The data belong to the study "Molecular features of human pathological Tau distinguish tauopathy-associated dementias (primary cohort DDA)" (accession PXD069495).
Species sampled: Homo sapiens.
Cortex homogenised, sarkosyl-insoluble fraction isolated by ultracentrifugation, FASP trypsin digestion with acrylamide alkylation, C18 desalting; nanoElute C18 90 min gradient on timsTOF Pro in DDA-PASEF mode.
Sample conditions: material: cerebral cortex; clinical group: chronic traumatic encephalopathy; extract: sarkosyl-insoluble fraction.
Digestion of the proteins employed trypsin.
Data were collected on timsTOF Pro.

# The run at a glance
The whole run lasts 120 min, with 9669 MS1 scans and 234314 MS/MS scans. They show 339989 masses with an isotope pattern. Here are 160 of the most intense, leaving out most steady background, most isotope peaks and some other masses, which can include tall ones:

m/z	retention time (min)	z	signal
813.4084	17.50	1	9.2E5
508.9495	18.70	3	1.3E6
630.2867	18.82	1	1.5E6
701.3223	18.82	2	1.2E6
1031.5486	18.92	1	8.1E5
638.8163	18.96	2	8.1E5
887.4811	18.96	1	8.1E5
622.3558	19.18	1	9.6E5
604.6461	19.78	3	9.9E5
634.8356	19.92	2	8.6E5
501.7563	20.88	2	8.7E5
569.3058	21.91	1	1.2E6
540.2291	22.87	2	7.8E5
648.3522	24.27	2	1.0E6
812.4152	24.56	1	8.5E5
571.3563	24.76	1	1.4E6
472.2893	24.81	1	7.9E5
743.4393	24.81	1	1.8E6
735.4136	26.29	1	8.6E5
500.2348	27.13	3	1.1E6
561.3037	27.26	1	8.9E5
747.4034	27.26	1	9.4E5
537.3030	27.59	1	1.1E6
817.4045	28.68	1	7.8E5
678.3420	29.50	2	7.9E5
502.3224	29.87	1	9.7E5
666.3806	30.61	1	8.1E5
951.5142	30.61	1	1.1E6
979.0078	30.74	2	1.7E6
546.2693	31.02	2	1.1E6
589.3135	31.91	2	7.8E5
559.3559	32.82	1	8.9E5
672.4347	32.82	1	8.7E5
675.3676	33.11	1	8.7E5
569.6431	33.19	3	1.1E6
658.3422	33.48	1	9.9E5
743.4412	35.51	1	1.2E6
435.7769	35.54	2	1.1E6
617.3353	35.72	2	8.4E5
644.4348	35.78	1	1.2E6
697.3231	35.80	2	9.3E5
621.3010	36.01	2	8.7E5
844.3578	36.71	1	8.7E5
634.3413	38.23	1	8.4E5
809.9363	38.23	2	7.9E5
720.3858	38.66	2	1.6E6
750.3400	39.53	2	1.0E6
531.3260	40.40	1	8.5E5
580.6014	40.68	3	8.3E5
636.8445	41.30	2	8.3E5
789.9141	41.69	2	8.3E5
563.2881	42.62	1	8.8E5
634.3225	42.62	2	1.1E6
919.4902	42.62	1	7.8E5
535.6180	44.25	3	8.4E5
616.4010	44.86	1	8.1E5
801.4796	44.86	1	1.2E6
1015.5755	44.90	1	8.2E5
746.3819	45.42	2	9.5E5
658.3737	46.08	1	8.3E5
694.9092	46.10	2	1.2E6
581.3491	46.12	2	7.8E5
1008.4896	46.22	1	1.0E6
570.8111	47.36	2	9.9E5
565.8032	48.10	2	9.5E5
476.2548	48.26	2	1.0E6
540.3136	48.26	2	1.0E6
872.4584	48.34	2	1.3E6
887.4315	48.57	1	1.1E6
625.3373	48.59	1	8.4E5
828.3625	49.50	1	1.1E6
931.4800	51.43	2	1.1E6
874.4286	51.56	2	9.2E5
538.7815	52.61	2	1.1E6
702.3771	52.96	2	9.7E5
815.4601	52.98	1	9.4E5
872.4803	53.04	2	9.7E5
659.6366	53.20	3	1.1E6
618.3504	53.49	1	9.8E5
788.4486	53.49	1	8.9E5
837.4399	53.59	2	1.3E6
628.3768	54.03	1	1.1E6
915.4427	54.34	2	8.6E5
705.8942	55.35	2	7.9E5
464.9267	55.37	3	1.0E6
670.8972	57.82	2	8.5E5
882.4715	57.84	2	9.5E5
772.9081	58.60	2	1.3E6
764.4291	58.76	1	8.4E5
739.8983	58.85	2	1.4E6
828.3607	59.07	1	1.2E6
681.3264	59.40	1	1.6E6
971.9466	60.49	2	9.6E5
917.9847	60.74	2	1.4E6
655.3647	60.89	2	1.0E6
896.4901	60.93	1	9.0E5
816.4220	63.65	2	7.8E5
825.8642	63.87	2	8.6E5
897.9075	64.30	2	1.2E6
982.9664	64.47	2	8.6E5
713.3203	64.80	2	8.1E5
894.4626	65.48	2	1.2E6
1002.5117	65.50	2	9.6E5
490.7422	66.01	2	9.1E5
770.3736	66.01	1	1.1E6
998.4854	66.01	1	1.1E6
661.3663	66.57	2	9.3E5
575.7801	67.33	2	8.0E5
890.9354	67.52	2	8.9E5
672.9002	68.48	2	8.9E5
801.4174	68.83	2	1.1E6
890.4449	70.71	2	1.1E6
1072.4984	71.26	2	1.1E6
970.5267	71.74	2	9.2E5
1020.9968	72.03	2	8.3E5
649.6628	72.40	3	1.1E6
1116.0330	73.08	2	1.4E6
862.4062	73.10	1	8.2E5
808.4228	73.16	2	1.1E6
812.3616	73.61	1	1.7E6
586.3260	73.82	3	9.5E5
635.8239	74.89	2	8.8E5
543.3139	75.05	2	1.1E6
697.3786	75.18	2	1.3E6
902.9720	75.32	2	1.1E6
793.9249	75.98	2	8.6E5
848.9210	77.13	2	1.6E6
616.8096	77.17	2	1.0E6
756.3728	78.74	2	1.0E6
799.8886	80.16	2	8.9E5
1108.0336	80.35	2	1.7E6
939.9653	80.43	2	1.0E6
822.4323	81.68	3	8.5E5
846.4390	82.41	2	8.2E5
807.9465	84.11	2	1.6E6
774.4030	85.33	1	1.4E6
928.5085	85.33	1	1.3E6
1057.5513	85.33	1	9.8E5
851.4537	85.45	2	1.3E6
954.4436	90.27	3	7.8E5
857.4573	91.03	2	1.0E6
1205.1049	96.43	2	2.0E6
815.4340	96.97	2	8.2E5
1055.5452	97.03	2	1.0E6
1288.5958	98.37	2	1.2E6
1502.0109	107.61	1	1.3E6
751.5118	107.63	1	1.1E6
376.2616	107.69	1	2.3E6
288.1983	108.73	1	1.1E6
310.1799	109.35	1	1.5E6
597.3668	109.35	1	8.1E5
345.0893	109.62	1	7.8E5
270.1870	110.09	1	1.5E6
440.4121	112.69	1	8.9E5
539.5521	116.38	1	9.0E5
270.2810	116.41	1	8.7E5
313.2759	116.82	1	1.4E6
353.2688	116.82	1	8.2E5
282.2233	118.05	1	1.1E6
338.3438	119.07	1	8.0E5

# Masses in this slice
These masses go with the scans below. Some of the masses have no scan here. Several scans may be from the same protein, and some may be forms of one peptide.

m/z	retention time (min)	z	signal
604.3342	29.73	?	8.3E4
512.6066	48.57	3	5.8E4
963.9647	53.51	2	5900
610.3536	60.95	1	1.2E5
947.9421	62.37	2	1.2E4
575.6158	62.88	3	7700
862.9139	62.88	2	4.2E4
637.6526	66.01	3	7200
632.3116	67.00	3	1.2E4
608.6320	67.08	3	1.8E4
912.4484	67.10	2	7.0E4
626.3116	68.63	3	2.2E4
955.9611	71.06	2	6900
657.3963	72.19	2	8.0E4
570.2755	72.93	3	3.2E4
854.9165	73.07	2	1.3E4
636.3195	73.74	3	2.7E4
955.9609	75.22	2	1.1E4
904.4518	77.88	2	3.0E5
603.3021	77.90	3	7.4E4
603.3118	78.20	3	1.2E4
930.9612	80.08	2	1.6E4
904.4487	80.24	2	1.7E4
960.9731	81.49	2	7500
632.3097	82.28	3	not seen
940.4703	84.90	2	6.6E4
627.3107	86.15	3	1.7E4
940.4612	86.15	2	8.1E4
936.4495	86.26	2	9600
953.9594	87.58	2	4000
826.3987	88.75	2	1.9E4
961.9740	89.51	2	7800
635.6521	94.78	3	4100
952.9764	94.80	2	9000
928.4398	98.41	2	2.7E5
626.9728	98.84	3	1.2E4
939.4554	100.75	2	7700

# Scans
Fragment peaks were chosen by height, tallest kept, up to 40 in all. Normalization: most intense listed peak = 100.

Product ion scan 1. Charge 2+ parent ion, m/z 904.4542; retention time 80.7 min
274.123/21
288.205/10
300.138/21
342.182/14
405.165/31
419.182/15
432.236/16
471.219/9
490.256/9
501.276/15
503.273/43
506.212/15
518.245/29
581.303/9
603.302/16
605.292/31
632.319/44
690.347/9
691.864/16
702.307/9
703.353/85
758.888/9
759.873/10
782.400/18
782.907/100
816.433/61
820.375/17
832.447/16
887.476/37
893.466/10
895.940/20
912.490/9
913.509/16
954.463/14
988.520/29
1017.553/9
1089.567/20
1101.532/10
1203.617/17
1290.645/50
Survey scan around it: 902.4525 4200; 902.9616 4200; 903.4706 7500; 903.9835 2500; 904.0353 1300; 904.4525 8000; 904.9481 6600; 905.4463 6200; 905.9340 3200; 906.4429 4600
Call: VC[+71.0371]MLSNTTAIAEAWAR [near certain, 99%]
Matched peaks: 274.12 [b2] | 405.17 [b3] | 432.24 [y3] | 490.26 [a4] | 503.27 [y4] | 506.21 [internal C[+71.0371]MLS] | 518.25 [b4] | 632.32 [y5] | 702.31 [b6-NH3] | 703.35 [y6] | 758.89 [y14-H2O^2] | 816.43 [y7] | 820.38 [b7] | 887.48 [y8] | 895.94 [parent-NH3^2] | 988.52 [y9] | 1089.57 [y10] | 1203.62 [y11] | 1290.65 [y12]

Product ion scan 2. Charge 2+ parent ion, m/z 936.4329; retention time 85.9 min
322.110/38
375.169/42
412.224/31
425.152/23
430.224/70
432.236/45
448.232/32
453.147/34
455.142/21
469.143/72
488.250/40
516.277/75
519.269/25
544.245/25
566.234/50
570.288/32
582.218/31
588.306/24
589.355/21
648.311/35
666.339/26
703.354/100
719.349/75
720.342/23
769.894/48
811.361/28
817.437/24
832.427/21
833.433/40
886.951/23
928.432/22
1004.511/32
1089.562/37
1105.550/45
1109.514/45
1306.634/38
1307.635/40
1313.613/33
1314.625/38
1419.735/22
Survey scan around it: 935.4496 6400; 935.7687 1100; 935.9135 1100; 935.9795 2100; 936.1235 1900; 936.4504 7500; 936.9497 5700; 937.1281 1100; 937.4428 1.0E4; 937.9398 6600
Call: AVC[+47.9847]MLSNTTAIAEAW[+15.9949]AR [long shot, 35%]; alternatively none of these [likely, 65%]
Matched peaks: 322.11 [b3] | 425.15 [a4] | 448.23 [y3] | 453.15 [b4] | 519.27 [y4] | 566.23 [b5] | 648.31 [y5] | 719.35 [y6] | 832.43 [y7] | 1004.51 [y9] | 1105.55 [y10] | 1306.63 [y12] | 1307.64 [y12 13C] | 1419.74 [y13]

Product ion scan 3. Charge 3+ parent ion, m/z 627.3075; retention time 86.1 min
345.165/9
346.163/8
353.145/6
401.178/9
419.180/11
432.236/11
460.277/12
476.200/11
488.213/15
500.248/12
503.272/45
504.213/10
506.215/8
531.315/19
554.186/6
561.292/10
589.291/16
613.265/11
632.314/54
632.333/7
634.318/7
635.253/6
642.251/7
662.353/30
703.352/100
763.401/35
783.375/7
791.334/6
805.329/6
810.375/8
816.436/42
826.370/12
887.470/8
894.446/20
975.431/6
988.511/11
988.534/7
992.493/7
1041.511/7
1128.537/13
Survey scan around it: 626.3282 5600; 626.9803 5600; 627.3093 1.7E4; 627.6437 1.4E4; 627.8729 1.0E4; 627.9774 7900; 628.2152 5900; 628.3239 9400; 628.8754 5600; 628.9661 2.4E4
Relative to scan 1, this peptide measures about 72.01 Da heavier. Recurring here: that scan's y3, y4, y5, y6, y7, y8 and y9.
Call: AVC[+71.0371]MLSN[+0.9840]TTAIAEAWAR [very likely, 95%]
Matched peaks: 345.17 [b3] | 419.18 [internal C[+71.0371]ML] | 432.24 [y3] | 476.20 [b4] | 503.27 [y4] | 561.29 [a5] | 589.29 [b5] | 632.31 [y5] | 703.35 [y6] | 791.33 [b7] | 816.44 [y7] | 887.47 [y8] | 975.43 [b9-H2O] | 988.51 [y9]

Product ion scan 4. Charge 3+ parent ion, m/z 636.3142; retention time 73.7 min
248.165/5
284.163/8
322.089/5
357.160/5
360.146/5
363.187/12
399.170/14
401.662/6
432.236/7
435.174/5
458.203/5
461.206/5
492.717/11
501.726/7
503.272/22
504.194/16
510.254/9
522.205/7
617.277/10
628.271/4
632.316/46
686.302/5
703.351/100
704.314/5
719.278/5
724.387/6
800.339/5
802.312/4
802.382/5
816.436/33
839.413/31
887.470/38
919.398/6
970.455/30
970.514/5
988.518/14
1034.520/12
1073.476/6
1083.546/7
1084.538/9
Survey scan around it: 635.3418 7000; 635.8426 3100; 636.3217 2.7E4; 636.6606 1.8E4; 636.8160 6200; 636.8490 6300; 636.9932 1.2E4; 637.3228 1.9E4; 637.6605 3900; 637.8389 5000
Relative to scan 3, this peptide measures about 27.02 Da heavier. Shared peaks include scan 3's y3, y4, y5, y6, y7, y8 and y9.
Call: [+27.9949]-AVC[+71.0371]MLSNTTAIAEAWAR [likely, 70%]; alternatively none of these [long shot, 30%]
Matched peaks: 432.24 [y3] | 458.20 [internal AEAW] | 503.27 [y4] | 504.19 [b4] | 617.28 [b5] | 632.32 [y5] | 686.30 [b6-H2O] | 703.35 [y6] | 704.31 [b6] | 800.34 [b7-H2O] | 816.44 [y7] | 887.47 [y8] | 919.40 [b8] | 970.51 [y9-H2O] | 988.52 [y9] | 1073.48 [b10-H2O]

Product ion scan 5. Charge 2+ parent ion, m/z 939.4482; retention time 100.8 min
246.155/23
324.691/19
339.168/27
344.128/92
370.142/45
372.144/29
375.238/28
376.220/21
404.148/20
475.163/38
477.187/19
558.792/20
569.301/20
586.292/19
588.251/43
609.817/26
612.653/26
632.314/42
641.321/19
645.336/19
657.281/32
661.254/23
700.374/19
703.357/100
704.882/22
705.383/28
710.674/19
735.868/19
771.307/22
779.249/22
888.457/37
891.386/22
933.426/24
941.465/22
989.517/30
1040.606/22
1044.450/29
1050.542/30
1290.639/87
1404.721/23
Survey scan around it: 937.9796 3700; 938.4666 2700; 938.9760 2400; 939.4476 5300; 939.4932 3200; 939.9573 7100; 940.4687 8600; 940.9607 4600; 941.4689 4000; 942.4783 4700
Call: unknown

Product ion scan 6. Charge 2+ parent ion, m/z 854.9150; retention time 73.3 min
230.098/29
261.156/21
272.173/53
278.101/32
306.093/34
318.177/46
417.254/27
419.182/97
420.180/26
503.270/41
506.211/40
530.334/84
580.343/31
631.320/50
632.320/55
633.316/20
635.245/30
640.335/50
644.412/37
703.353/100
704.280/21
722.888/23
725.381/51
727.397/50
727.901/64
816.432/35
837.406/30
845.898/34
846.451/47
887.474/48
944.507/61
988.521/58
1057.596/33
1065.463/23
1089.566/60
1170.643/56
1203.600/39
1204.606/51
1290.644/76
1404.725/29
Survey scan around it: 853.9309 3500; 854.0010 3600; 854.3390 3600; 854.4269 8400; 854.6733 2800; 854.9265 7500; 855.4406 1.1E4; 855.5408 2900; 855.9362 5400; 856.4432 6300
Compared with scan 1, this peptide measures about 99.08 Da lighter. Recurring here: scan 1's y5, y6, y7, y8, y9, y10, y11 and y12. Moved by the same mass: scan 1's b3 to 306.09 (b2 here).
Call: C[+71.0371]MLSNTTAIAEAWAR [near certain, 99%]
Matched peaks: 278.10 [a2] | 306.09 [b2] | 419.18 [b3] | 503.27 [y4] | 506.21 [b4] | 632.32 [y5] | 703.35 [y6] | 704.28 [b6-NH3] | 816.43 [y7] | 845.90 [parent-H2O^2] | 887.47 [y8] | 988.52 [y9] | 1089.57 [y10] | 1203.60 [y11] | 1204.61 [y11 13C] | 1290.64 [y12]

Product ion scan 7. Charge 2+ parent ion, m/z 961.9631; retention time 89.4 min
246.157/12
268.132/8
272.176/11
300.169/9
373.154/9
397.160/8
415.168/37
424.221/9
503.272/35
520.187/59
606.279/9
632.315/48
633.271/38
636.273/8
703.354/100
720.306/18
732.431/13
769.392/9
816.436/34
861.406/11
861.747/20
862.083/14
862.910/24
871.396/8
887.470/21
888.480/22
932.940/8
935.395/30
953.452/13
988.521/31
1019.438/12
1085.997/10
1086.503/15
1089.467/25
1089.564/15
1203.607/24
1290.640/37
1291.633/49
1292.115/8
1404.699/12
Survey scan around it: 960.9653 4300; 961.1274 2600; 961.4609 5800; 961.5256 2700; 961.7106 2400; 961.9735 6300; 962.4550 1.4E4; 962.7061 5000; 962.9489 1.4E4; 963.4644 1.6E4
Compared with scan 3, this peptide measures about 43.01 Da heavier. The peaks in common include scan 3's y4, y5, y6, y7, y8 and y9.
Call: [+27.9949]-AVC[+71.0371]M[+15.9949]LSNTTAIAEAWAR [very likely, 90%]
Matched peaks: 246.16 [y2] | 373.15 [b3] | 503.27 [y4] | 520.19 [b4] | 632.32 [y5] | 633.27 [b5] | 703.35 [y6] | 720.31 [b6] | 816.44 [y7] | 862.91 [y15^2] | 871.40 [b8-CH4SO] | 887.47 [y8] | 888.48 [y8 13C] | 935.40 [b8] | 953.45 [parent-NH3^2] | 988.52 [y9] | 1089.47 [b10-H2O] | 1089.56 [y10] | 1203.61 [y11] | 1290.64 [y12] | 1291.63 [y12 13C]

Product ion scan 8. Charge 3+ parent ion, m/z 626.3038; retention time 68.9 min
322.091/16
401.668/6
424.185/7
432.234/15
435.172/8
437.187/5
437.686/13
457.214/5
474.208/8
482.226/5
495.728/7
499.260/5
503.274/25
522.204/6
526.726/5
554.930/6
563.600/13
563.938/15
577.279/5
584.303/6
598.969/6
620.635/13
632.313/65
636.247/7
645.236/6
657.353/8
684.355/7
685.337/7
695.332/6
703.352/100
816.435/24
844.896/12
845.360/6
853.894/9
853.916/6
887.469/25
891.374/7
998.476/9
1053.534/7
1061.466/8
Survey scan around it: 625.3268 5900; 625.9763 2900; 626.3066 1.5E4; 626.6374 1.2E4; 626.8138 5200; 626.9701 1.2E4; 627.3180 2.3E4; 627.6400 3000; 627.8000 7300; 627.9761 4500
Call: AVC[+71.0371]M[+15.9949]LSNT[-18.0106]TAIAEAWAR [long shot, 15%]; alternatively AVC[+71.0371]M[+15.9949]LSNTT[-18.0106]AIAEAWAR [long shot, 15%]; alternatively AVC[+71.0371]M[+15.9949]LS[-18.0106]NTTAIAEAWAR [long shot, 10%]; alternatively none of these [toss-up, 60%]
Matched peaks (top candidate): 322.09 [internal C[+71.0371]M[+15.9949]] | 432.23 [y3] | 435.17 [internal C[+71.0371]M[+15.9949]L] | 503.27 [y4] | 522.20 [internal C[+71.0371]M[+15.9949]LS] | 584.30 [y11-H2O^2] | 620.64 [parent-NH3^3] | 632.31 [y5] | 684.36 [y13-H2O^2] | 685.34 [y6-H2O] | 703.35 [y6] | 816.44 [y7] | 844.90 [y15-H2O^2] | 853.89 [y15^2] | 887.47 [y8] | 1053.53 [y10-H2O] | 1061.47 [b10]

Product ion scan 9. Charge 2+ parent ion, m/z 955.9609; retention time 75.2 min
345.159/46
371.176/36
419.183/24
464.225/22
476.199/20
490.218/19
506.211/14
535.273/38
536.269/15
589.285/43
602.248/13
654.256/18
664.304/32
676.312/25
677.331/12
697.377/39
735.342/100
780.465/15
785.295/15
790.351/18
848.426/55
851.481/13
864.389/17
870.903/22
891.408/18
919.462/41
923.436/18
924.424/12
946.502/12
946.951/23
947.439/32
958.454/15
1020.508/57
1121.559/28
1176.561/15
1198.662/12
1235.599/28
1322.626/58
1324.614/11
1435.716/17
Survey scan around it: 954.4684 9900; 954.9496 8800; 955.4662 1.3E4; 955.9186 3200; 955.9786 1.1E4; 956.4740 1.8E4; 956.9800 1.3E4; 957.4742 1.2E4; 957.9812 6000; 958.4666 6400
Against scan 3, the neutral mass is about 31.01 Da heavier. Shared peaks include scan 3's b3, b4 and b5.
Call: AVC[+71.0371]MLSNTTAIAEAW[+31.9898]AR [very likely, 85%]; alternatively none of these [long shot, 15%]
Matched peaks: 345.16 [b3] | 464.23 [y3] | 476.20 [b4] | 506.21 [internal C[+71.0371]MLS] | 589.29 [b5] | 664.30 [y5] | 676.31 [b6] | 735.34 [y6] | 790.35 [b7] | 848.43 [y7] | 870.90 [y15^2] | 891.41 [b8] | 919.46 [y8] | 946.95 [parent-H2O^2] | 947.44 [parent-NH3^2] | 1020.51 [y9] | 1121.56 [y10] | 1176.56 [b11] | 1235.60 [y11] | 1322.63 [y12] | 1435.72 [y13]

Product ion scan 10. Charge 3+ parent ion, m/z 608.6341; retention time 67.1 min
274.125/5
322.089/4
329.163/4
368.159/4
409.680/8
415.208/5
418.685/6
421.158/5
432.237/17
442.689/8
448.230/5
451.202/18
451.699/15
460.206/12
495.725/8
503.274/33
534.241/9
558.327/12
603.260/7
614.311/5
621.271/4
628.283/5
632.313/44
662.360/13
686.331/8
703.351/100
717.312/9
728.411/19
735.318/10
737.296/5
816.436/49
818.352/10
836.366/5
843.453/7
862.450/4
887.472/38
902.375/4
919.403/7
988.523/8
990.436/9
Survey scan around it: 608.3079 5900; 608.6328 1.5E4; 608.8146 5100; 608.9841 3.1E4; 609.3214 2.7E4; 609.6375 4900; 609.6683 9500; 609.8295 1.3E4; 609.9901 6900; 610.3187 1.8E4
Against scan 1, this peptide measures about 15.99 Da heavier. The peaks in common include scan 1's b2, y3, y4, y5, y6, y7, y8 and y9. Shifted by that mass: that scan's b3 to 421.16, b4 to 534.24, b7 to 836.37.
Call: VC[+71.0371]M[+15.9949]LSNTTAIAEAWAR [near certain, 99%]
Matched peaks: 274.13 [b2] | 322.09 [internal C[+71.0371]M[+15.9949]] | 329.16 [internal AWA] | 415.21 [y3-NH3] | 421.16 [b3] | 432.24 [y3] | 503.27 [y4] | 534.24 [b4] | 603.26 [b5-H2O] | 614.31 [y5-H2O] | 621.27 [b5] | 632.31 [y5] | 686.33 [y6-NH3] | 703.35 [y6] | 717.31 [b6-H2O] | 735.32 [b6] | 816.44 [y7] | 818.35 [b7-H2O] | 836.37 [b7] | 887.47 [y8] | 919.40 [b8-H2O] | 988.52 [y9] | 990.44 [b9-H2O]

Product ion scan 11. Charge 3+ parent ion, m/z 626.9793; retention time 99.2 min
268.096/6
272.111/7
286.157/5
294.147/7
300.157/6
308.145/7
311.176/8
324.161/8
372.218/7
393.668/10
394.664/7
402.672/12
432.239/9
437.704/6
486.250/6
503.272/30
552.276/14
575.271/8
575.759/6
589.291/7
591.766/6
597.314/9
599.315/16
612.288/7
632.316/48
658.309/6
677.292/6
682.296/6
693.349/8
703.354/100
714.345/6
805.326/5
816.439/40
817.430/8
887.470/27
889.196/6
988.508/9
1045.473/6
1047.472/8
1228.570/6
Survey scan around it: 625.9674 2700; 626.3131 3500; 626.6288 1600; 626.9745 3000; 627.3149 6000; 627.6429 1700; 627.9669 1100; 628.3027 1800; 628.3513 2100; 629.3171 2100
Against scan 3, this peptide measures about 0.98 Da lighter. Shared peaks include that scan's b5, y3, y4, y5, y6, y7, y8 and y9.
Call: AVC[+71.0371]MLSNTTAIAEAWAR [near certain, 99%]
Matched peaks: 308.15 [y5-NH3^2] | 432.24 [y3] | 486.25 [y4-NH3] | 503.27 [y4] | 589.29 [b5] | 632.32 [y5] | 658.31 [b6-H2O] | 693.35 [y13-H2O^2] | 703.35 [y6] | 816.44 [y7] | 887.47 [y8] | 988.51 [y9] | 1045.47 [b10-H2O]

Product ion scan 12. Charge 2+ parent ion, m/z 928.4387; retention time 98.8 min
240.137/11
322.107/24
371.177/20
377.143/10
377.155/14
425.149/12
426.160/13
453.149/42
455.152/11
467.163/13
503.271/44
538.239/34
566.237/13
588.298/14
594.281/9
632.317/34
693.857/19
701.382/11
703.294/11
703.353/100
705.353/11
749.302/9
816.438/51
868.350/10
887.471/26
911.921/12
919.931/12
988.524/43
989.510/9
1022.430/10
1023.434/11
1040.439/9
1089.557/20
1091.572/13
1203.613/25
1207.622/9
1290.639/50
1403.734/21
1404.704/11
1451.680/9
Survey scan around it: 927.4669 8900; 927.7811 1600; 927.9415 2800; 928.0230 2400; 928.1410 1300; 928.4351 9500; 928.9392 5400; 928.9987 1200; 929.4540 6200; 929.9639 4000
Compared with scan 11, the neutral mass is about 23.05 Da lighter. The peaks in common include scan 11's y4, y5, y6, y7, y8 and y9. Moved by the same mass: that scan's b5 to 566.24.
Call: AVC[+47.9847]MLSNTTAIAEAWAR [very likely, 85%]; alternatively none of these [long shot, 15%]
Matched peaks: 322.11 [b3] | 453.15 [b4] | 503.27 [y4] | 538.24 [a5] | 566.24 [b5] | 632.32 [y5] | 693.86 [y13-NH3^2] | 703.35 [y6] | 749.30 [b7-H2O] | 816.44 [y7] | 868.35 [b8] | 887.47 [y8] | 919.93 [parent-NH3^2] | 988.52 [y9] | 1022.43 [b10-H2O] | 1023.43 [b10-H2O 13C] | 1040.44 [b10] | 1089.56 [y10] | 1203.61 [y11] | 1290.64 [y12] | 1403.73 [y13]

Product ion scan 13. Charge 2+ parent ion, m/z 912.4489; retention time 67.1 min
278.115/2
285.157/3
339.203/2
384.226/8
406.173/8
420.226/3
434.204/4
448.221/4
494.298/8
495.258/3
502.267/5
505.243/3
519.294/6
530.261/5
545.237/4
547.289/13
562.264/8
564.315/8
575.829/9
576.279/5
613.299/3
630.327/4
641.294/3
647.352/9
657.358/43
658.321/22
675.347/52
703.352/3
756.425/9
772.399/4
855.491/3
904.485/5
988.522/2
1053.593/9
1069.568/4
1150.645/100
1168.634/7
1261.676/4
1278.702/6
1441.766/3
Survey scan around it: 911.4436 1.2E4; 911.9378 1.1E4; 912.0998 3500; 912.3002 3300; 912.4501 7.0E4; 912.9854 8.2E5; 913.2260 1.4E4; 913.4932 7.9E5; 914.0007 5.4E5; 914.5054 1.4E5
Call: VC[+71.0371]M[+15.9949]LSNTTAIAEAWAR [toss-up, 55%]; alternatively none of these [toss-up, 45%]
Matched peaks: 703.35 [y6] | 988.52 [y9]

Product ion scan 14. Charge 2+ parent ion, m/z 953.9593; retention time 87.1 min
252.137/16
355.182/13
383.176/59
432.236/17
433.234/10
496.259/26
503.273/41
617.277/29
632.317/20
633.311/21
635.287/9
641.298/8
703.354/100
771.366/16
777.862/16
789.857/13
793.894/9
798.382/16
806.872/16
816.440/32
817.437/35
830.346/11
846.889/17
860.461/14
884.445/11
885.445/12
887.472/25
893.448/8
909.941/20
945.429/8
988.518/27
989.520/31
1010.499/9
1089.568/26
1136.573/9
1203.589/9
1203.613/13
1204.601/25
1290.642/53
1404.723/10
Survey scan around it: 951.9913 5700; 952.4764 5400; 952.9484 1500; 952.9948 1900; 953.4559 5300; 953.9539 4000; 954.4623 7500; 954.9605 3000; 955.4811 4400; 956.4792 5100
Against scan 7, this peptide measures about 16.01 Da lighter. The peaks in common include that scan's y5, y6, y7, y8, y9, y10, y11 and y12. Shifted by that mass: that scan's b5 to 617.28.
Call: [+27.9949]-AVC[+71.0371]MLSNTTAIAEAWAR [likely, 80%]; alternatively none of these [long shot, 20%]
Matched peaks: 432.24 [y3] | 503.27 [y4] | 617.28 [b5] | 632.32 [y5] | 703.35 [y6] | 816.44 [y7] | 887.47 [y8] | 988.52 [y9] | 989.52 [y9 13C] | 1089.57 [y10] | 1203.61 [y11] | 1290.64 [y12]

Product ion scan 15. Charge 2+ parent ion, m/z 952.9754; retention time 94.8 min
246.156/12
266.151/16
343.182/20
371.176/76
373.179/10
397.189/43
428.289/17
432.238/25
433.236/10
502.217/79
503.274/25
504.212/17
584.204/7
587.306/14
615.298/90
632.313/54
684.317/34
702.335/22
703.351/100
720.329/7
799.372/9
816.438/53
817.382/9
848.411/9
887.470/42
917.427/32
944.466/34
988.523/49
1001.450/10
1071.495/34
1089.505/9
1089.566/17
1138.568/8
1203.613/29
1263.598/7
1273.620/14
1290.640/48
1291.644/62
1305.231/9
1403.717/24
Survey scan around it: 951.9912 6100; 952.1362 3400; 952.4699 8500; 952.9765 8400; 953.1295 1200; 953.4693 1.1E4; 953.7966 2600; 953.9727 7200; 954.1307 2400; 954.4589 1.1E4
Compared with scan 11, this peptide measures about 26.02 Da heavier. The peaks in common include that scan's y3, y4, y5, y6, y7, y8 and y9. Shifted by that mass: scan 11's b5 to 615.30.
Call: [+26.0157]-AVC[+71.0371]MLSNTTAIAEAWAR [very likely, 90%]
Matched peaks: 246.16 [y2] | 343.18 [a3] | 371.18 [b3] | 432.24 [y3] | 502.22 [b4] | 503.27 [y4] | 587.31 [a5] | 615.30 [b5] | 632.31 [y5] | 684.32 [b6-H2O] | 702.34 [b6] | 703.35 [y6] | 816.44 [y7] | 887.47 [y8] | 917.43 [b8] | 944.47 [parent-NH3^2] | 988.52 [y9] | 1001.45 [b9-NH3] | 1071.50 [b10-H2O] | 1089.51 [b10] | 1089.57 [y10] | 1203.61 [y11] | 1273.62 [b12] | 1290.64 [y12] | 1291.64 [y12 13C] | 1403.72 [y13]

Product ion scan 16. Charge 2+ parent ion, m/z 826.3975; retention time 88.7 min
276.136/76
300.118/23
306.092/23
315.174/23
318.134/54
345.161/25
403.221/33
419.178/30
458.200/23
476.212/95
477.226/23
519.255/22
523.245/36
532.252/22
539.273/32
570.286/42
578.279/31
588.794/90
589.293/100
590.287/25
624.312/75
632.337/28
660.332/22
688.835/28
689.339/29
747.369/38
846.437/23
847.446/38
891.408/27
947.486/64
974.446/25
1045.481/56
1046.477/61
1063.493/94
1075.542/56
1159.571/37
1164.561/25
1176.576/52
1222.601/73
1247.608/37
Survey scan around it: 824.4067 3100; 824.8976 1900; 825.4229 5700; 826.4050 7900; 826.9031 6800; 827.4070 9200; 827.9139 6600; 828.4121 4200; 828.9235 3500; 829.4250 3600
Compared with scan 11, the neutral mass is about 227.14 Da lighter. Shared peaks include that scan's b5. Shifted by that mass: scan 11's y4 to 276.14 (y2 here), y6 to 476.21 (y4 here), y8 to 660.33 (y6 here).
Call: AVC[+71.0371]MLSNTTAIAEAW [near certain, 99%]
Matched peaks: 276.14 [y2] | 306.09 [internal C[+71.0371]M] | 345.16 [b3] | 419.18 [internal C[+71.0371]ML] | 458.20 [y4-H2O] | 476.21 [y4] | 589.29 [b5] | 660.33 [y6] | 891.41 [b8] | 974.45 [b9-H2O] | 1045.48 [b10-H2O] | 1046.48 [b10-NH3] | 1063.49 [b10] | 1159.57 [b11-NH3] | 1176.58 [b11] | 1247.61 [b12]

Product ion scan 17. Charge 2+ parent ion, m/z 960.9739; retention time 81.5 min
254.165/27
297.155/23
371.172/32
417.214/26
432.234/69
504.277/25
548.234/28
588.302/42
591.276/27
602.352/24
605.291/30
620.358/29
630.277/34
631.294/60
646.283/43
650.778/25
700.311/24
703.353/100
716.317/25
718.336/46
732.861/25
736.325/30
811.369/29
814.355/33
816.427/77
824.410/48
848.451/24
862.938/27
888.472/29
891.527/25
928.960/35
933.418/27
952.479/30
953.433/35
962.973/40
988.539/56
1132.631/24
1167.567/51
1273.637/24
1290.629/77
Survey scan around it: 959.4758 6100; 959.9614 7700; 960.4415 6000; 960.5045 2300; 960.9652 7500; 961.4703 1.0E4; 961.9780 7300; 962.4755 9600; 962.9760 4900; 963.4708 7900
Call: [+26.0157]-AVC[+71.0371]M[+15.9949]LSNTTAIAEAWAR [toss-up, 40%]; alternatively none of these [toss-up, 60%]
Matched peaks: 371.17 [b3] | 432.23 [y3] | 631.29 [b5] | 700.31 [b6-H2O] | 703.35 [y6] | 718.34 [b6] | 814.36 [b7-H2O] | 816.43 [y7] | 933.42 [b8] | 988.54 [y9] | 1273.64 [y12-NH3] | 1290.63 [y12]

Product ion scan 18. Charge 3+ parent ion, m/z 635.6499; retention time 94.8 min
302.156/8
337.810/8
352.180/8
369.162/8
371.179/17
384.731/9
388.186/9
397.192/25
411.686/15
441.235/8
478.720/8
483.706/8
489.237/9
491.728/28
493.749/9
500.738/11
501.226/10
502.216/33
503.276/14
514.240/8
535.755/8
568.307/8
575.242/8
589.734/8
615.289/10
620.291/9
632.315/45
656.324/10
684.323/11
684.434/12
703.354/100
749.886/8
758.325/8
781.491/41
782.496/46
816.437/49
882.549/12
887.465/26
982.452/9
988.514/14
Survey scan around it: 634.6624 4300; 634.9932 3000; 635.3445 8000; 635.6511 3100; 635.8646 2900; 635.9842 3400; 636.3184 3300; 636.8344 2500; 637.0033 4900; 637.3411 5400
The same neutral mass as scan 15, at another charge and at about the same time. Shared peaks include that scan's b4, b5, y4, y5, y6, y7, y8 and y9.
Call: [+26.0157]-AVC[+71.0371]MLSNTTAIAEAWAR [very likely, 85%]; alternatively none of these [long shot, 15%]
Matched peaks: 352.18 [y6^2] | 371.18 [b3] | 502.22 [b4] | 503.28 [y4] | 615.29 [b5] | 632.32 [y5] | 684.32 [b6-H2O] | 703.35 [y6] | 816.44 [y7] | 887.47 [y8] | 988.51 [y9]

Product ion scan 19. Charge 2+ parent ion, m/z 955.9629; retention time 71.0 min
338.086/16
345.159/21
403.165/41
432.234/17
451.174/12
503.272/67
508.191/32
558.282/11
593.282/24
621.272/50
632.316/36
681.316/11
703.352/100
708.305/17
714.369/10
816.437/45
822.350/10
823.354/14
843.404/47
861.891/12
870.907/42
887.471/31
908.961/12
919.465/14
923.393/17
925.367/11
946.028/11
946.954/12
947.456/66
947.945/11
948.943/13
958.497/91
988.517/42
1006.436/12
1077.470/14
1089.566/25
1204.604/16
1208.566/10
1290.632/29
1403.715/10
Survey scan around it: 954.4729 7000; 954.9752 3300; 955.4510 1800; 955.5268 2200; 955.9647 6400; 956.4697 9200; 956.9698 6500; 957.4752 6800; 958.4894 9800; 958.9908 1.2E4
Compared with scan 11, this peptide measures about 32.00 Da heavier. The peaks in common include that scan's y3, y4, y5, y6, y7, y8 and y9. Moved by the same mass: that scan's b5 to 621.27.
Call: AVC[+71.0371]M[+31.9898]LSNTTAIAEAWAR [very likely, 90%]
Matched peaks: 338.09 [internal C[+71.0371]M[+31.9898]] | 345.16 [b3] | 432.23 [y3] | 503.27 [y4] | 508.19 [b4] | 593.28 [a5] | 621.27 [b5] | 632.32 [y5] | 703.35 [y6] | 708.31 [b6] | 816.44 [y7] | 822.35 [b7] | 861.89 [y15-H2O^2] | 870.91 [y15^2] | 887.47 [y8] | 923.39 [b8] | 946.95 [parent-H2O^2] | 947.46 [parent-NH3^2] | 988.52 [y9] | 1006.44 [b9-H2O] | 1077.47 [b10-H2O] | 1089.57 [y10] | 1208.57 [b11] | 1290.63 [y12] | 1403.72 [y13]

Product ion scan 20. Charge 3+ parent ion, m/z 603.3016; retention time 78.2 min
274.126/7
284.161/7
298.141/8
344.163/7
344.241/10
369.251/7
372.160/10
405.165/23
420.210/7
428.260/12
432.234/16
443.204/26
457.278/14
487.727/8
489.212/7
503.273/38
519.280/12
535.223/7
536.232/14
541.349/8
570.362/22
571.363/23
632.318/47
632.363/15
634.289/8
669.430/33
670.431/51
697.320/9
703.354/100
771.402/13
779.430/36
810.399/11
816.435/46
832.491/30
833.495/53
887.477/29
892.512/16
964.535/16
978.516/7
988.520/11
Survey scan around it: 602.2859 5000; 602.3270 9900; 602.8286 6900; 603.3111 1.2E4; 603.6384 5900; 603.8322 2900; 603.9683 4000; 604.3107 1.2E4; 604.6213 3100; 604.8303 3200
Same neutral mass as scan 1, at another charge, but 2 min earlier. Recurring here: that scan's b3, y3, y4, y5, y6, y7, y8 and y9.
Call: VC[+71.0371]MLSNTTAIAEAWAR [near certain, 99%]
Matched peaks: 274.13 [b2] | 405.17 [b3] | 432.23 [y3] | 503.27 [y4] | 632.32 [y5] | 703.35 [y6] | 816.44 [y7] | 887.48 [y8] | 988.52 [y9]

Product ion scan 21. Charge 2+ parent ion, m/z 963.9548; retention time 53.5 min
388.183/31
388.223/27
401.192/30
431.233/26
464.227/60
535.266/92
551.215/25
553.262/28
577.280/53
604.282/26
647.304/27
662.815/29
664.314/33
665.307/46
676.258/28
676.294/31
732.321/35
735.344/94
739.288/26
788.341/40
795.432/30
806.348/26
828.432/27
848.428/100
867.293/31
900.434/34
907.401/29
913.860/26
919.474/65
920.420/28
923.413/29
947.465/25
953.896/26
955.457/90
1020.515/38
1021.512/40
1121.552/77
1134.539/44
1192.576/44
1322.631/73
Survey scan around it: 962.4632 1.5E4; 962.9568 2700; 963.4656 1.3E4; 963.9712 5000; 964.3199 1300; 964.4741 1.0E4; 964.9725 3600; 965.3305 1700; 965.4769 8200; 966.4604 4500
Against scan 9, this peptide measures about 15.99 Da heavier. Shared peaks include scan 9's y3, y5, y6, y7, y8, y9, y10 and y12. Moved by the same mass: that scan's b7 to 806.35, b8 to 907.40, b11 to 1192.58.
Call: AVC[+71.0371]M[+15.9949]LSNTTAIAEAW[+31.9898]AR [very likely, 85%]; alternatively none of these [long shot, 15%]
Matched peaks: 388.18 [internal NTTA] | 464.23 [y3] | 535.27 [y4] | 664.31 [y5] | 735.34 [y6] | 788.34 [b7-H2O] | 806.35 [b7] | 848.43 [y7] | 907.40 [b8] | 919.47 [y8] | 955.46 [parent-NH3^2] | 1020.52 [y9] | 1021.51 [y9 13C] | 1121.55 [y10] | 1192.58 [b11] | 1322.63 [y12]

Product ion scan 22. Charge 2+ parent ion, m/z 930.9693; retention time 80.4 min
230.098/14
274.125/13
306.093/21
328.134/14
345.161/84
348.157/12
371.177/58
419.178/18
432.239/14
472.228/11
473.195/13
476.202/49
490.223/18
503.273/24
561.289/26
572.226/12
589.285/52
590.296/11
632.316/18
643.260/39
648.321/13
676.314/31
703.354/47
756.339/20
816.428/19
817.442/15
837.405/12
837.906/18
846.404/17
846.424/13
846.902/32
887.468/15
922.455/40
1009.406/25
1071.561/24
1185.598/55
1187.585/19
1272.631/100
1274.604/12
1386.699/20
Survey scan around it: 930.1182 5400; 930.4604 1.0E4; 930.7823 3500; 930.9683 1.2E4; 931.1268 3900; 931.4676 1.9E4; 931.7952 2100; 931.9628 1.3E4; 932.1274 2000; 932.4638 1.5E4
Call: AVC[+71.0371]MLSNT[-18.0106]TAIAEAWAR [toss-up, 45%]; alternatively AVC[+71.0371]MLSNTT[-18.0106]AIAEAWAR [toss-up, 45%]
Matched peaks (top candidate): 274.13 [internal VC[+71.0371]] | 306.09 [internal C[+71.0371]M] | 345.16 [b3] | 419.18 [internal C[+71.0371]ML] | 432.24 [y3] | 476.20 [b4] | 503.27 [y4] | 561.29 [a5] | 589.29 [b5] | 632.32 [y5] | 648.32 [a6] | 676.31 [b6] | 703.35 [y6] | 816.43 [y7] | 837.41 [y15-NH3^2] | 837.91 [y15-NH3^2 13C] | 887.47 [y8] | 922.46 [parent-NH3^2] | 1071.56 [y10] | 1185.60 [y11] | 1272.63 [y12]

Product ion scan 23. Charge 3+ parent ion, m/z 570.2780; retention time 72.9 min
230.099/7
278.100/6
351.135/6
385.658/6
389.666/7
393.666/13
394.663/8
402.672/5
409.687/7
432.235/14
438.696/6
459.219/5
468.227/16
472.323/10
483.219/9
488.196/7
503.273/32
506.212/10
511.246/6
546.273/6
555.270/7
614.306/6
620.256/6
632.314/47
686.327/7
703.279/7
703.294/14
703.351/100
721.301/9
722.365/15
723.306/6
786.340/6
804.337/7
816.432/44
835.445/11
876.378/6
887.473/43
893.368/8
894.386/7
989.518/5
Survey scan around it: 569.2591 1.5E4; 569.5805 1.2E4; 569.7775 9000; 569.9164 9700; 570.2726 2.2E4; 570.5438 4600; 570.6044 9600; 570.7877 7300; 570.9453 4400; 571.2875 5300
Same neutral mass as scan 6, in a different charge state and at about the same time. The peaks in common include scan 6's b4, y4, y5, y6, y7 and y8.
Call: C[+71.0371]MLSNTTAIAEAWAR [near certain, 99%]
Matched peaks: 278.10 [a2] | 432.24 [y3] | 488.20 [b4-H2O] | 503.27 [y4] | 506.21 [b4] | 614.31 [y5-H2O] | 620.26 [b5] | 632.31 [y5] | 686.33 [y6-NH3] | 703.29 [b6-H2O] | 703.35 [y6] | 721.30 [b6] | 804.34 [b7-H2O] | 816.43 [y7] | 887.47 [y8]

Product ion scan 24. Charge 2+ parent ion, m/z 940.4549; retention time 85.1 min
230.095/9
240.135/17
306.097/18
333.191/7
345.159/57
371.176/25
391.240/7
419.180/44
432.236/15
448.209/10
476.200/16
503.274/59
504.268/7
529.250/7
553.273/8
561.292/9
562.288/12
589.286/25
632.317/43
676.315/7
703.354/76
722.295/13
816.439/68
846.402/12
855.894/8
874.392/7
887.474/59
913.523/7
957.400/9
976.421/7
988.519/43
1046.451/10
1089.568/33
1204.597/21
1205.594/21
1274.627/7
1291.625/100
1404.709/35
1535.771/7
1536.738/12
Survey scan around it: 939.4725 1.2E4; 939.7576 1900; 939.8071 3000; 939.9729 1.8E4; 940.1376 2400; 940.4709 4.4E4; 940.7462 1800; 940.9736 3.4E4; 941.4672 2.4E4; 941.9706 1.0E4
Same neutral mass as scan 3, in a different charge state. Recurring here: that scan's b5, y3, y4, y5, y6, y7, y8 and y9.
Call: AVC[+71.0371]MLSN[+0.9840]TTAIAEAWAR [near certain, 99%]
Matched peaks: 306.10 [internal C[+71.0371]M] | 345.16 [b3] | 419.18 [internal C[+71.0371]ML] | 432.24 [y3] | 476.20 [b4] | 503.27 [y4] | 561.29 [a5] | 589.29 [b5] | 632.32 [y5] | 676.32 [b6] | 703.35 [y6] | 816.44 [y7] | 846.40 [y15-H2O^2] | 887.47 [y8] | 976.42 [b9-NH3] | 988.52 [y9] | 1089.57 [y10] | 1204.60 [y11] | 1205.59 [y11 13C] | 1291.63 [y12] | 1404.71 [y13]

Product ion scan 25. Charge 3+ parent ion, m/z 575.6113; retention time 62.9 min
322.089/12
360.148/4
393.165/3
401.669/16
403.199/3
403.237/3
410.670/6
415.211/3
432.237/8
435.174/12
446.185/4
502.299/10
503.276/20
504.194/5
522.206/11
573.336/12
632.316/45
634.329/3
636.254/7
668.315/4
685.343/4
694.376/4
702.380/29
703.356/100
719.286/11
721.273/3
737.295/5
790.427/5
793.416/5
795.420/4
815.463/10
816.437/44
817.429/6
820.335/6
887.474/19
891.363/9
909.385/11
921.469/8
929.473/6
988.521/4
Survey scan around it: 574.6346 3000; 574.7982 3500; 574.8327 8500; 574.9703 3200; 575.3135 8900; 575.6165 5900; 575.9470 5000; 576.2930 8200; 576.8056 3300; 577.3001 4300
Compared with scan 6, the neutral mass is about 16.00 Da heavier. Shared peaks include that scan's y4, y5, y6, y7, y8 and y9. Moved by the same mass: scan 6's b2 to 322.09, b3 to 435.17, b4 to 522.21.
Call: C[+71.0371]M[+15.9949]LSNTTAIAEAWAR [near certain, 99%]
Matched peaks: 322.09 [b2] | 415.21 [y3-NH3] | 432.24 [y3] | 435.17 [b3] | 503.28 [y4] | 504.19 [b4-H2O] | 522.21 [b4] | 632.32 [y5] | 636.25 [b5] | 685.34 [y6-H2O] | 703.36 [y6] | 719.29 [b6-H2O] | 737.30 [b6] | 816.44 [y7] | 820.34 [b7-H2O] | 887.47 [y8] | 891.36 [b8-H2O] | 909.39 [b8] | 988.52 [y9]

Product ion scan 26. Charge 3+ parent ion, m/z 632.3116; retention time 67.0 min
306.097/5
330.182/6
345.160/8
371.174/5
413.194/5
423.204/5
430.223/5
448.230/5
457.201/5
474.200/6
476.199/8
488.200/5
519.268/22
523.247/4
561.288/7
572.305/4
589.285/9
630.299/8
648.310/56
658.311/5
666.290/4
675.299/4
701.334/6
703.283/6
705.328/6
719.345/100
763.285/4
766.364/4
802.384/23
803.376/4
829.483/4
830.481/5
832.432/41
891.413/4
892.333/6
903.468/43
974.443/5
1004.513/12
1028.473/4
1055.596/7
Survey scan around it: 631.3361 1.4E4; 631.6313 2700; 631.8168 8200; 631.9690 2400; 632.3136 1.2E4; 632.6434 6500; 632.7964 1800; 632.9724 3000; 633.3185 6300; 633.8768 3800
Against scan 11, this peptide measures about 16.00 Da heavier. Recurring here: that scan's b5. Moved by the same mass: that scan's y3 to 448.23, y4 to 519.27, y5 to 648.31, y6 to 719.35, y7 to 832.43.
Call: AVC[+71.0371]MLSNTTAIAEAW[+15.9949]AR [likely, 70%]; alternatively none of these [long shot, 30%]
Matched peaks: 345.16 [b3] | 430.22 [y3-H2O] | 448.23 [y3] | 474.20 [internal AEAW[+15.9949]] | 476.20 [b4] | 519.27 [y4] | 561.29 [a5] | 589.29 [b5] | 630.30 [y5-H2O] | 648.31 [y5] | 658.31 [b6-H2O] | 701.33 [y6-H2O] | 719.35 [y6] | 832.43 [y7] | 891.41 [b8] | 903.47 [y8] | 974.44 [b9-H2O] | 1004.51 [y9]

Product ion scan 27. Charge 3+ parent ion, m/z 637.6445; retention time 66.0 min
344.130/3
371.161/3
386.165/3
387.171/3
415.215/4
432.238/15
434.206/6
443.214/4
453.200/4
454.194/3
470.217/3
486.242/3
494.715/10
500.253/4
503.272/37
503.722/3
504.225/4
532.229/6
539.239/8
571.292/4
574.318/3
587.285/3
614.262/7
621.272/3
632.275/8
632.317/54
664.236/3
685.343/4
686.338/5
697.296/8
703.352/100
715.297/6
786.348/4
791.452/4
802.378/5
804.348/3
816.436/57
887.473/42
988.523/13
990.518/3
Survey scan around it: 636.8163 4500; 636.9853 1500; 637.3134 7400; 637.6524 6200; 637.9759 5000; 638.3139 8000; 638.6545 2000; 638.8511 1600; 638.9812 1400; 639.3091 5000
Same neutral mass as scan 19, in a different charge state, but 5 min earlier. The peaks in common include scan 19's b5, y3, y4, y5, y6, y7, y8 and y9.
Call: AVC[+71.0371]M[+31.9898]LSNTTAIAEAWAR [very likely, 85%]; alternatively none of these [long shot, 15%]
Matched peaks: 432.24 [y3] | 486.24 [y4-NH3] | 503.27 [y4] | 621.27 [b5] | 632.32 [y5] | 685.34 [y6-H2O] | 703.35 [y6] | 816.44 [y7] | 887.47 [y8] | 988.52 [y9]

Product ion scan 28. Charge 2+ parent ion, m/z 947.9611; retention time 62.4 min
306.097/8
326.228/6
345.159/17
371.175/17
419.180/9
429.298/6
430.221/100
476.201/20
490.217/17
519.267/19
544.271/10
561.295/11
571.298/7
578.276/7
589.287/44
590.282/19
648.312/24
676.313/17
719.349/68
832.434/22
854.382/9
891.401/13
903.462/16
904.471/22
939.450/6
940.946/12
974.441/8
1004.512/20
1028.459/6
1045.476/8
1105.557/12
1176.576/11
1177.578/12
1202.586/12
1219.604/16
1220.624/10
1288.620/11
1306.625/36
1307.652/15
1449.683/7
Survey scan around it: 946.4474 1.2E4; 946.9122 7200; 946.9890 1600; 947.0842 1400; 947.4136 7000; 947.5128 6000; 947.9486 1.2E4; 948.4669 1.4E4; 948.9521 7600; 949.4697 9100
Compared with scan 11, this peptide measures about 15.99 Da heavier. The peaks in common include scan 11's b5. Moved by the same mass: scan 11's y4 to 519.27, y5 to 648.31, y6 to 719.35, y7 to 832.43, y8 to 903.46.
Call: AVC[+71.0371]MLSNTTAIAEAW[+15.9949]AR [likely, 70%]; alternatively none of these [long shot, 30%]
Matched peaks: 345.16 [b3] | 419.18 [internal C[+71.0371]ML] | 430.22 [y3-H2O] | 476.20 [b4] | 519.27 [y4] | 544.27 [y10-H2O^2] | 589.29 [b5] | 648.31 [y5] | 676.31 [b6] | 719.35 [y6] | 832.43 [y7] | 854.38 [y15-NH3^2] | 891.40 [b8] | 903.46 [y8] | 939.45 [parent-NH3^2] | 974.44 [b9-H2O] | 1004.51 [y9] | 1045.48 [b10-H2O] | 1105.56 [y10] | 1176.58 [b11] | 1177.58 [b11 13C] | 1202.59 [y11-NH3] | 1219.60 [y11] | 1288.62 [y12-H2O] | 1306.63 [y12]

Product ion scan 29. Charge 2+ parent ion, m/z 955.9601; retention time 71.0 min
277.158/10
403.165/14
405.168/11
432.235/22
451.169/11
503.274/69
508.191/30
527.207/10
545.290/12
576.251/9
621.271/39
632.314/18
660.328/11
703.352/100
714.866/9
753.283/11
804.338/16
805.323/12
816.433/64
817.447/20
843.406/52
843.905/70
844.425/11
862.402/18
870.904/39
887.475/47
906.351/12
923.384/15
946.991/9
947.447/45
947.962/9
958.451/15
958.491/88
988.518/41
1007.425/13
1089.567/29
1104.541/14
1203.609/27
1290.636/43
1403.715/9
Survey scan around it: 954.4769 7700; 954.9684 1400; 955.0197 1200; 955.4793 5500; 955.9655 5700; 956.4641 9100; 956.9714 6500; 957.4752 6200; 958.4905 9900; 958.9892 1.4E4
Same precursor as scan 19 and at about the same time. Recurring here: scan 19's y6, y7, y8, y9, y10, y12, y13 and y15^2.
Call: AVC[+71.0371]M[+31.9898]LSNTTAIAEAWAR [very likely, 90%]
Matched peaks: 432.24 [y3] | 451.17 [internal C[+71.0371]M[+31.9898]L] | 503.27 [y4] | 508.19 [b4] | 545.29 [y10^2] | 621.27 [b5] | 632.31 [y5] | 703.35 [y6] | 804.34 [b7-H2O] | 805.32 [b7-NH3] | 816.43 [y7] | 862.40 [y15-NH3^2] | 870.90 [y15^2] | 887.48 [y8] | 923.38 [b8] | 947.45 [parent-NH3^2] | 988.52 [y9] | 1007.43 [b9-NH3] | 1089.57 [y10] | 1203.61 [y11] | 1290.64 [y12] | 1403.72 [y13]

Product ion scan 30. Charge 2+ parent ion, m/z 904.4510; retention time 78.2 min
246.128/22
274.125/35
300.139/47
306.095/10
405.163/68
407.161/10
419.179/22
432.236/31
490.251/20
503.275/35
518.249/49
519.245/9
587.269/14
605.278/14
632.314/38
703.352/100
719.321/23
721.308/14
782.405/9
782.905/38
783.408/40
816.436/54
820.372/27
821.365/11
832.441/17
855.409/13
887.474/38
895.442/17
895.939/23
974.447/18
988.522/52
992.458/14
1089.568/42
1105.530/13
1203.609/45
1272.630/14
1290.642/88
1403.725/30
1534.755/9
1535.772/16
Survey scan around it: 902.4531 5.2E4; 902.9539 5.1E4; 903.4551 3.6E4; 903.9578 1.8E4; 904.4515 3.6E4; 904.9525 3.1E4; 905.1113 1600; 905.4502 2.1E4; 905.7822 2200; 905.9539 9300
The same neutral mass as scan 20, at another charge and at about the same time. Shared peaks include that scan's b3, y3, y4, y5, y6, y7, y8 and y9.
Call: VC[+71.0371]MLSNTTAIAEAWAR [near certain, 99%]
Matched peaks: 246.13 [a2] | 274.13 [b2] | 306.10 [internal C[+71.0371]M] | 405.16 [b3] | 419.18 [internal C[+71.0371]ML] | 432.24 [y3] | 490.25 [a4] | 503.28 [y4] | 518.25 [b4] | 587.27 [b5-H2O] | 605.28 [b5] | 632.31 [y5] | 703.35 [y6] | 719.32 [b6] | 816.44 [y7] | 820.37 [b7] | 887.47 [y8] | 895.44 [parent-H2O^2] | 895.94 [parent-NH3^2] | 974.45 [b9-H2O] | 988.52 [y9] | 992.46 [b9] | 1089.57 [y10] | 1105.53 [b10] | 1203.61 [y11] | 1272.63 [y12-H2O] | 1290.64 [y12] | 1403.73 [y13] | 1534.76 [y14]

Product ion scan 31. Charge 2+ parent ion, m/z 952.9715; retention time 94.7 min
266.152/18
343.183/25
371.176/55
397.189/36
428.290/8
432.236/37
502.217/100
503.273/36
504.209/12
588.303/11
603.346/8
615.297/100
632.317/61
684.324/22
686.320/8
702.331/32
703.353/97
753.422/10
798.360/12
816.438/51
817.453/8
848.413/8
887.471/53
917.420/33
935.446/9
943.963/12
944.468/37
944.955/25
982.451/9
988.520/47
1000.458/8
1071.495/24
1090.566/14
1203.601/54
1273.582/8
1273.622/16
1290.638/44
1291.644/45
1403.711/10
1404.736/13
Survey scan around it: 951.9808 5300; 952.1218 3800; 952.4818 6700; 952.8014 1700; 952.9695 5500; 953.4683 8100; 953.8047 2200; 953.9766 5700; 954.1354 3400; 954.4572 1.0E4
The same neutral mass as scan 18, in a different charge state and at about the same time. Shared peaks include that scan's b4, b5, y4, y5, y6, y7, y8 and y9.
Call: [+26.0157]-AVC[+71.0371]MLSNTTAIAEAWAR [very likely, 85%]; alternatively none of these [long shot, 15%]
Matched peaks: 343.18 [a3] | 371.18 [b3] | 432.24 [y3] | 502.22 [b4] | 503.27 [y4] | 615.30 [b5] | 632.32 [y5] | 684.32 [b6-H2O] | 686.32 [y6-NH3] | 702.33 [b6] | 703.35 [y6] | 798.36 [b7-H2O] | 816.44 [y7] | 887.47 [y8] | 917.42 [b8] | 943.96 [parent-H2O^2] | 944.47 [parent-NH3^2] | 988.52 [y9] | 1000.46 [b9-H2O] | 1071.50 [b10-H2O] | 1203.60 [y11] | 1273.62 [b12] | 1290.64 [y12] | 1291.64 [y12 13C] | 1403.71 [y13]

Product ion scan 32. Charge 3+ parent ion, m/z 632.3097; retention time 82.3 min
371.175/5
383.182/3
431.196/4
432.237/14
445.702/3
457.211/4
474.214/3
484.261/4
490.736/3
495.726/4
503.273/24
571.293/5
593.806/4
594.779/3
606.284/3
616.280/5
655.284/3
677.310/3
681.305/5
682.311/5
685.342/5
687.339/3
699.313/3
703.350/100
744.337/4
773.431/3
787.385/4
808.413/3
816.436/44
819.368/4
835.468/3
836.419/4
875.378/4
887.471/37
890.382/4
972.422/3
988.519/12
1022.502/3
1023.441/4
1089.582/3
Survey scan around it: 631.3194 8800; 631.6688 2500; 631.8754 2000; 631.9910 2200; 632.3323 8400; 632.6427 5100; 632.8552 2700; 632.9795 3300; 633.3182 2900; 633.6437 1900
Against scan 11, the neutral mass is about 15.99 Da heavier. Recurring here: that scan's y3, y4, y6, y7, y8 and y9.
Call: AVC[+71.0371]M[+15.9949]LSNTTAIAEAWAR [very likely, 90%]
Matched peaks: 432.24 [y3] | 503.27 [y4] | 593.81 [y11-NH3^2] | 685.34 [y6-H2O] | 703.35 [y6] | 816.44 [y7] | 887.47 [y8] | 890.38 [b8-NH3] | 988.52 [y9] | 1089.58 [y10]

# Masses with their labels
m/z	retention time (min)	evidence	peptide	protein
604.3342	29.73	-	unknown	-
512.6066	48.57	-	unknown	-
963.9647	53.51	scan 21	AVC[+71.0371]M[+15.9949]LSNTTAIAEAW[+31.9898]AR	TUBA1A (or a close relative)
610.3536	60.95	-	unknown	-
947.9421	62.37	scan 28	AVC[+71.0371]MLSNTTAIAEAW[+15.9949]AR (uncertain)	TUBA1A (or a close relative), if the peptide is right
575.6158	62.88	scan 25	C[+71.0371]M[+15.9949]LSNTTAIAEAWAR	TUBA1A (or a close relative)
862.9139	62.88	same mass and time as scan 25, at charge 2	C[+71.0371]M[+15.9949]LSNTTAIAEAWAR	TUBA1A (or a close relative)
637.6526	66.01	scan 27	AVC[+71.0371]M[+31.9898]LSNTTAIAEAWAR	TUBA1A (or a close relative)
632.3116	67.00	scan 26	AVC[+71.0371]MLSNTTAIAEAW[+15.9949]AR (uncertain)	TUBA1A (or a close relative), if the peptide is right
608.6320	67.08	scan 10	VC[+71.0371]M[+15.9949]LSNTTAIAEAWAR	TUBA1A (or a close relative)
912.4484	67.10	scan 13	VC[+71.0371]M[+15.9949]LSNTTAIAEAWAR (uncertain)	TUBA1A (or a close relative), if the peptide is right
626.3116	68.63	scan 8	AVC[+71.0371]M[+15.9949]LSNT[-18.0106]TAIAEAWAR (only a guess)	TUBA1A (or a close relative), if the peptide is right
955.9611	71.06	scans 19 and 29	AVC[+71.0371]M[+31.9898]LSNTTAIAEAWAR	TUBA1A (or a close relative)
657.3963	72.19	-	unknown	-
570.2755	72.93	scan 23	C[+71.0371]MLSNTTAIAEAWAR	TUBA1A (or a close relative)
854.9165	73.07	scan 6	C[+71.0371]MLSNTTAIAEAWAR	TUBA1A (or a close relative)
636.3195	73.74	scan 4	[+27.9949]-AVC[+71.0371]MLSNTTAIAEAWAR (uncertain)	TUBA1A (or a close relative), if the peptide is right
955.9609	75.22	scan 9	AVC[+71.0371]MLSNTTAIAEAW[+31.9898]AR	TUBA1A (or a close relative)
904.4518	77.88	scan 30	VC[+71.0371]MLSNTTAIAEAWAR	TUBA1A (or a close relative)
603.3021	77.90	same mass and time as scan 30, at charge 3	VC[+71.0371]MLSNTTAIAEAWAR	TUBA1A (or a close relative)
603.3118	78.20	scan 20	VC[+71.0371]MLSNTTAIAEAWAR	TUBA1A (or a close relative)
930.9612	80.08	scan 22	AVC[+71.0371]MLSNT[-18.0106]TAIAEAWAR (site uncertain)	TUBA1A (or a close relative)
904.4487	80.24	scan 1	VC[+71.0371]MLSNTTAIAEAWAR	TUBA1A (or a close relative)
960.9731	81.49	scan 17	[+26.0157]-AVC[+71.0371]M[+15.9949]LSNTTAIAEAWAR (only a guess)	TUBA1A (or a close relative), if the peptide is right
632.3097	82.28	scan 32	AVC[+71.0371]M[+15.9949]LSNTTAIAEAWAR	TUBA1A (or a close relative)
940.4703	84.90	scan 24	AVC[+71.0371]MLSN[+0.9840]TTAIAEAWAR	TUBA1A (or a close relative)
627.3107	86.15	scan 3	AVC[+71.0371]MLSN[+0.9840]TTAIAEAWAR	TUBA1A (or a close relative)
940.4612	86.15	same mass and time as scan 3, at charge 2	AVC[+71.0371]MLSN[+0.9840]TTAIAEAWAR	TUBA1A (or a close relative)
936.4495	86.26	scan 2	AVC[+47.9847]MLSNTTAIAEAW[+15.9949]AR (only a guess)	TUBA1A (or a close relative), if the peptide is right
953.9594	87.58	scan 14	[+27.9949]-AVC[+71.0371]MLSNTTAIAEAWAR (uncertain)	TUBA1A (or a close relative), if the peptide is right
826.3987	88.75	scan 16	AVC[+71.0371]MLSNTTAIAEAW	TUBA1A (or a close relative)
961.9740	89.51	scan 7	[+27.9949]-AVC[+71.0371]M[+15.9949]LSNTTAIAEAWAR	TUBA1A (or a close relative)
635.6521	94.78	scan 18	[+26.0157]-AVC[+71.0371]MLSNTTAIAEAWAR	TUBA1A (or a close relative)
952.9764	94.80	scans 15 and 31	[+26.0157]-AVC[+71.0371]MLSNTTAIAEAWAR	TUBA1A (or a close relative)
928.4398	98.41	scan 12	AVC[+47.9847]MLSNTTAIAEAWAR	TUBA1A (or a close relative)
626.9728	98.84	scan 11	AVC[+71.0371]MLSNTTAIAEAWAR	TUBA1A (or a close relative)
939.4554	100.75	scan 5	unknown	-

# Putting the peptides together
- Scans 1, 3, 6, 7, 9, 10, 11, 12, 15, 16, 18, 19, 20, 21, 22, 23, 24, 25, 27, 29, 30, 31 and 32: 4 peptides of Tubulin alpha-1A chain (TUBA1A, Q71U36). These scans cover residues 374-390 of its 451 residues. Each could also come from a close relative. Scans 2, 4, 8, 13, 14, 17, 26 and 28 may belong here too.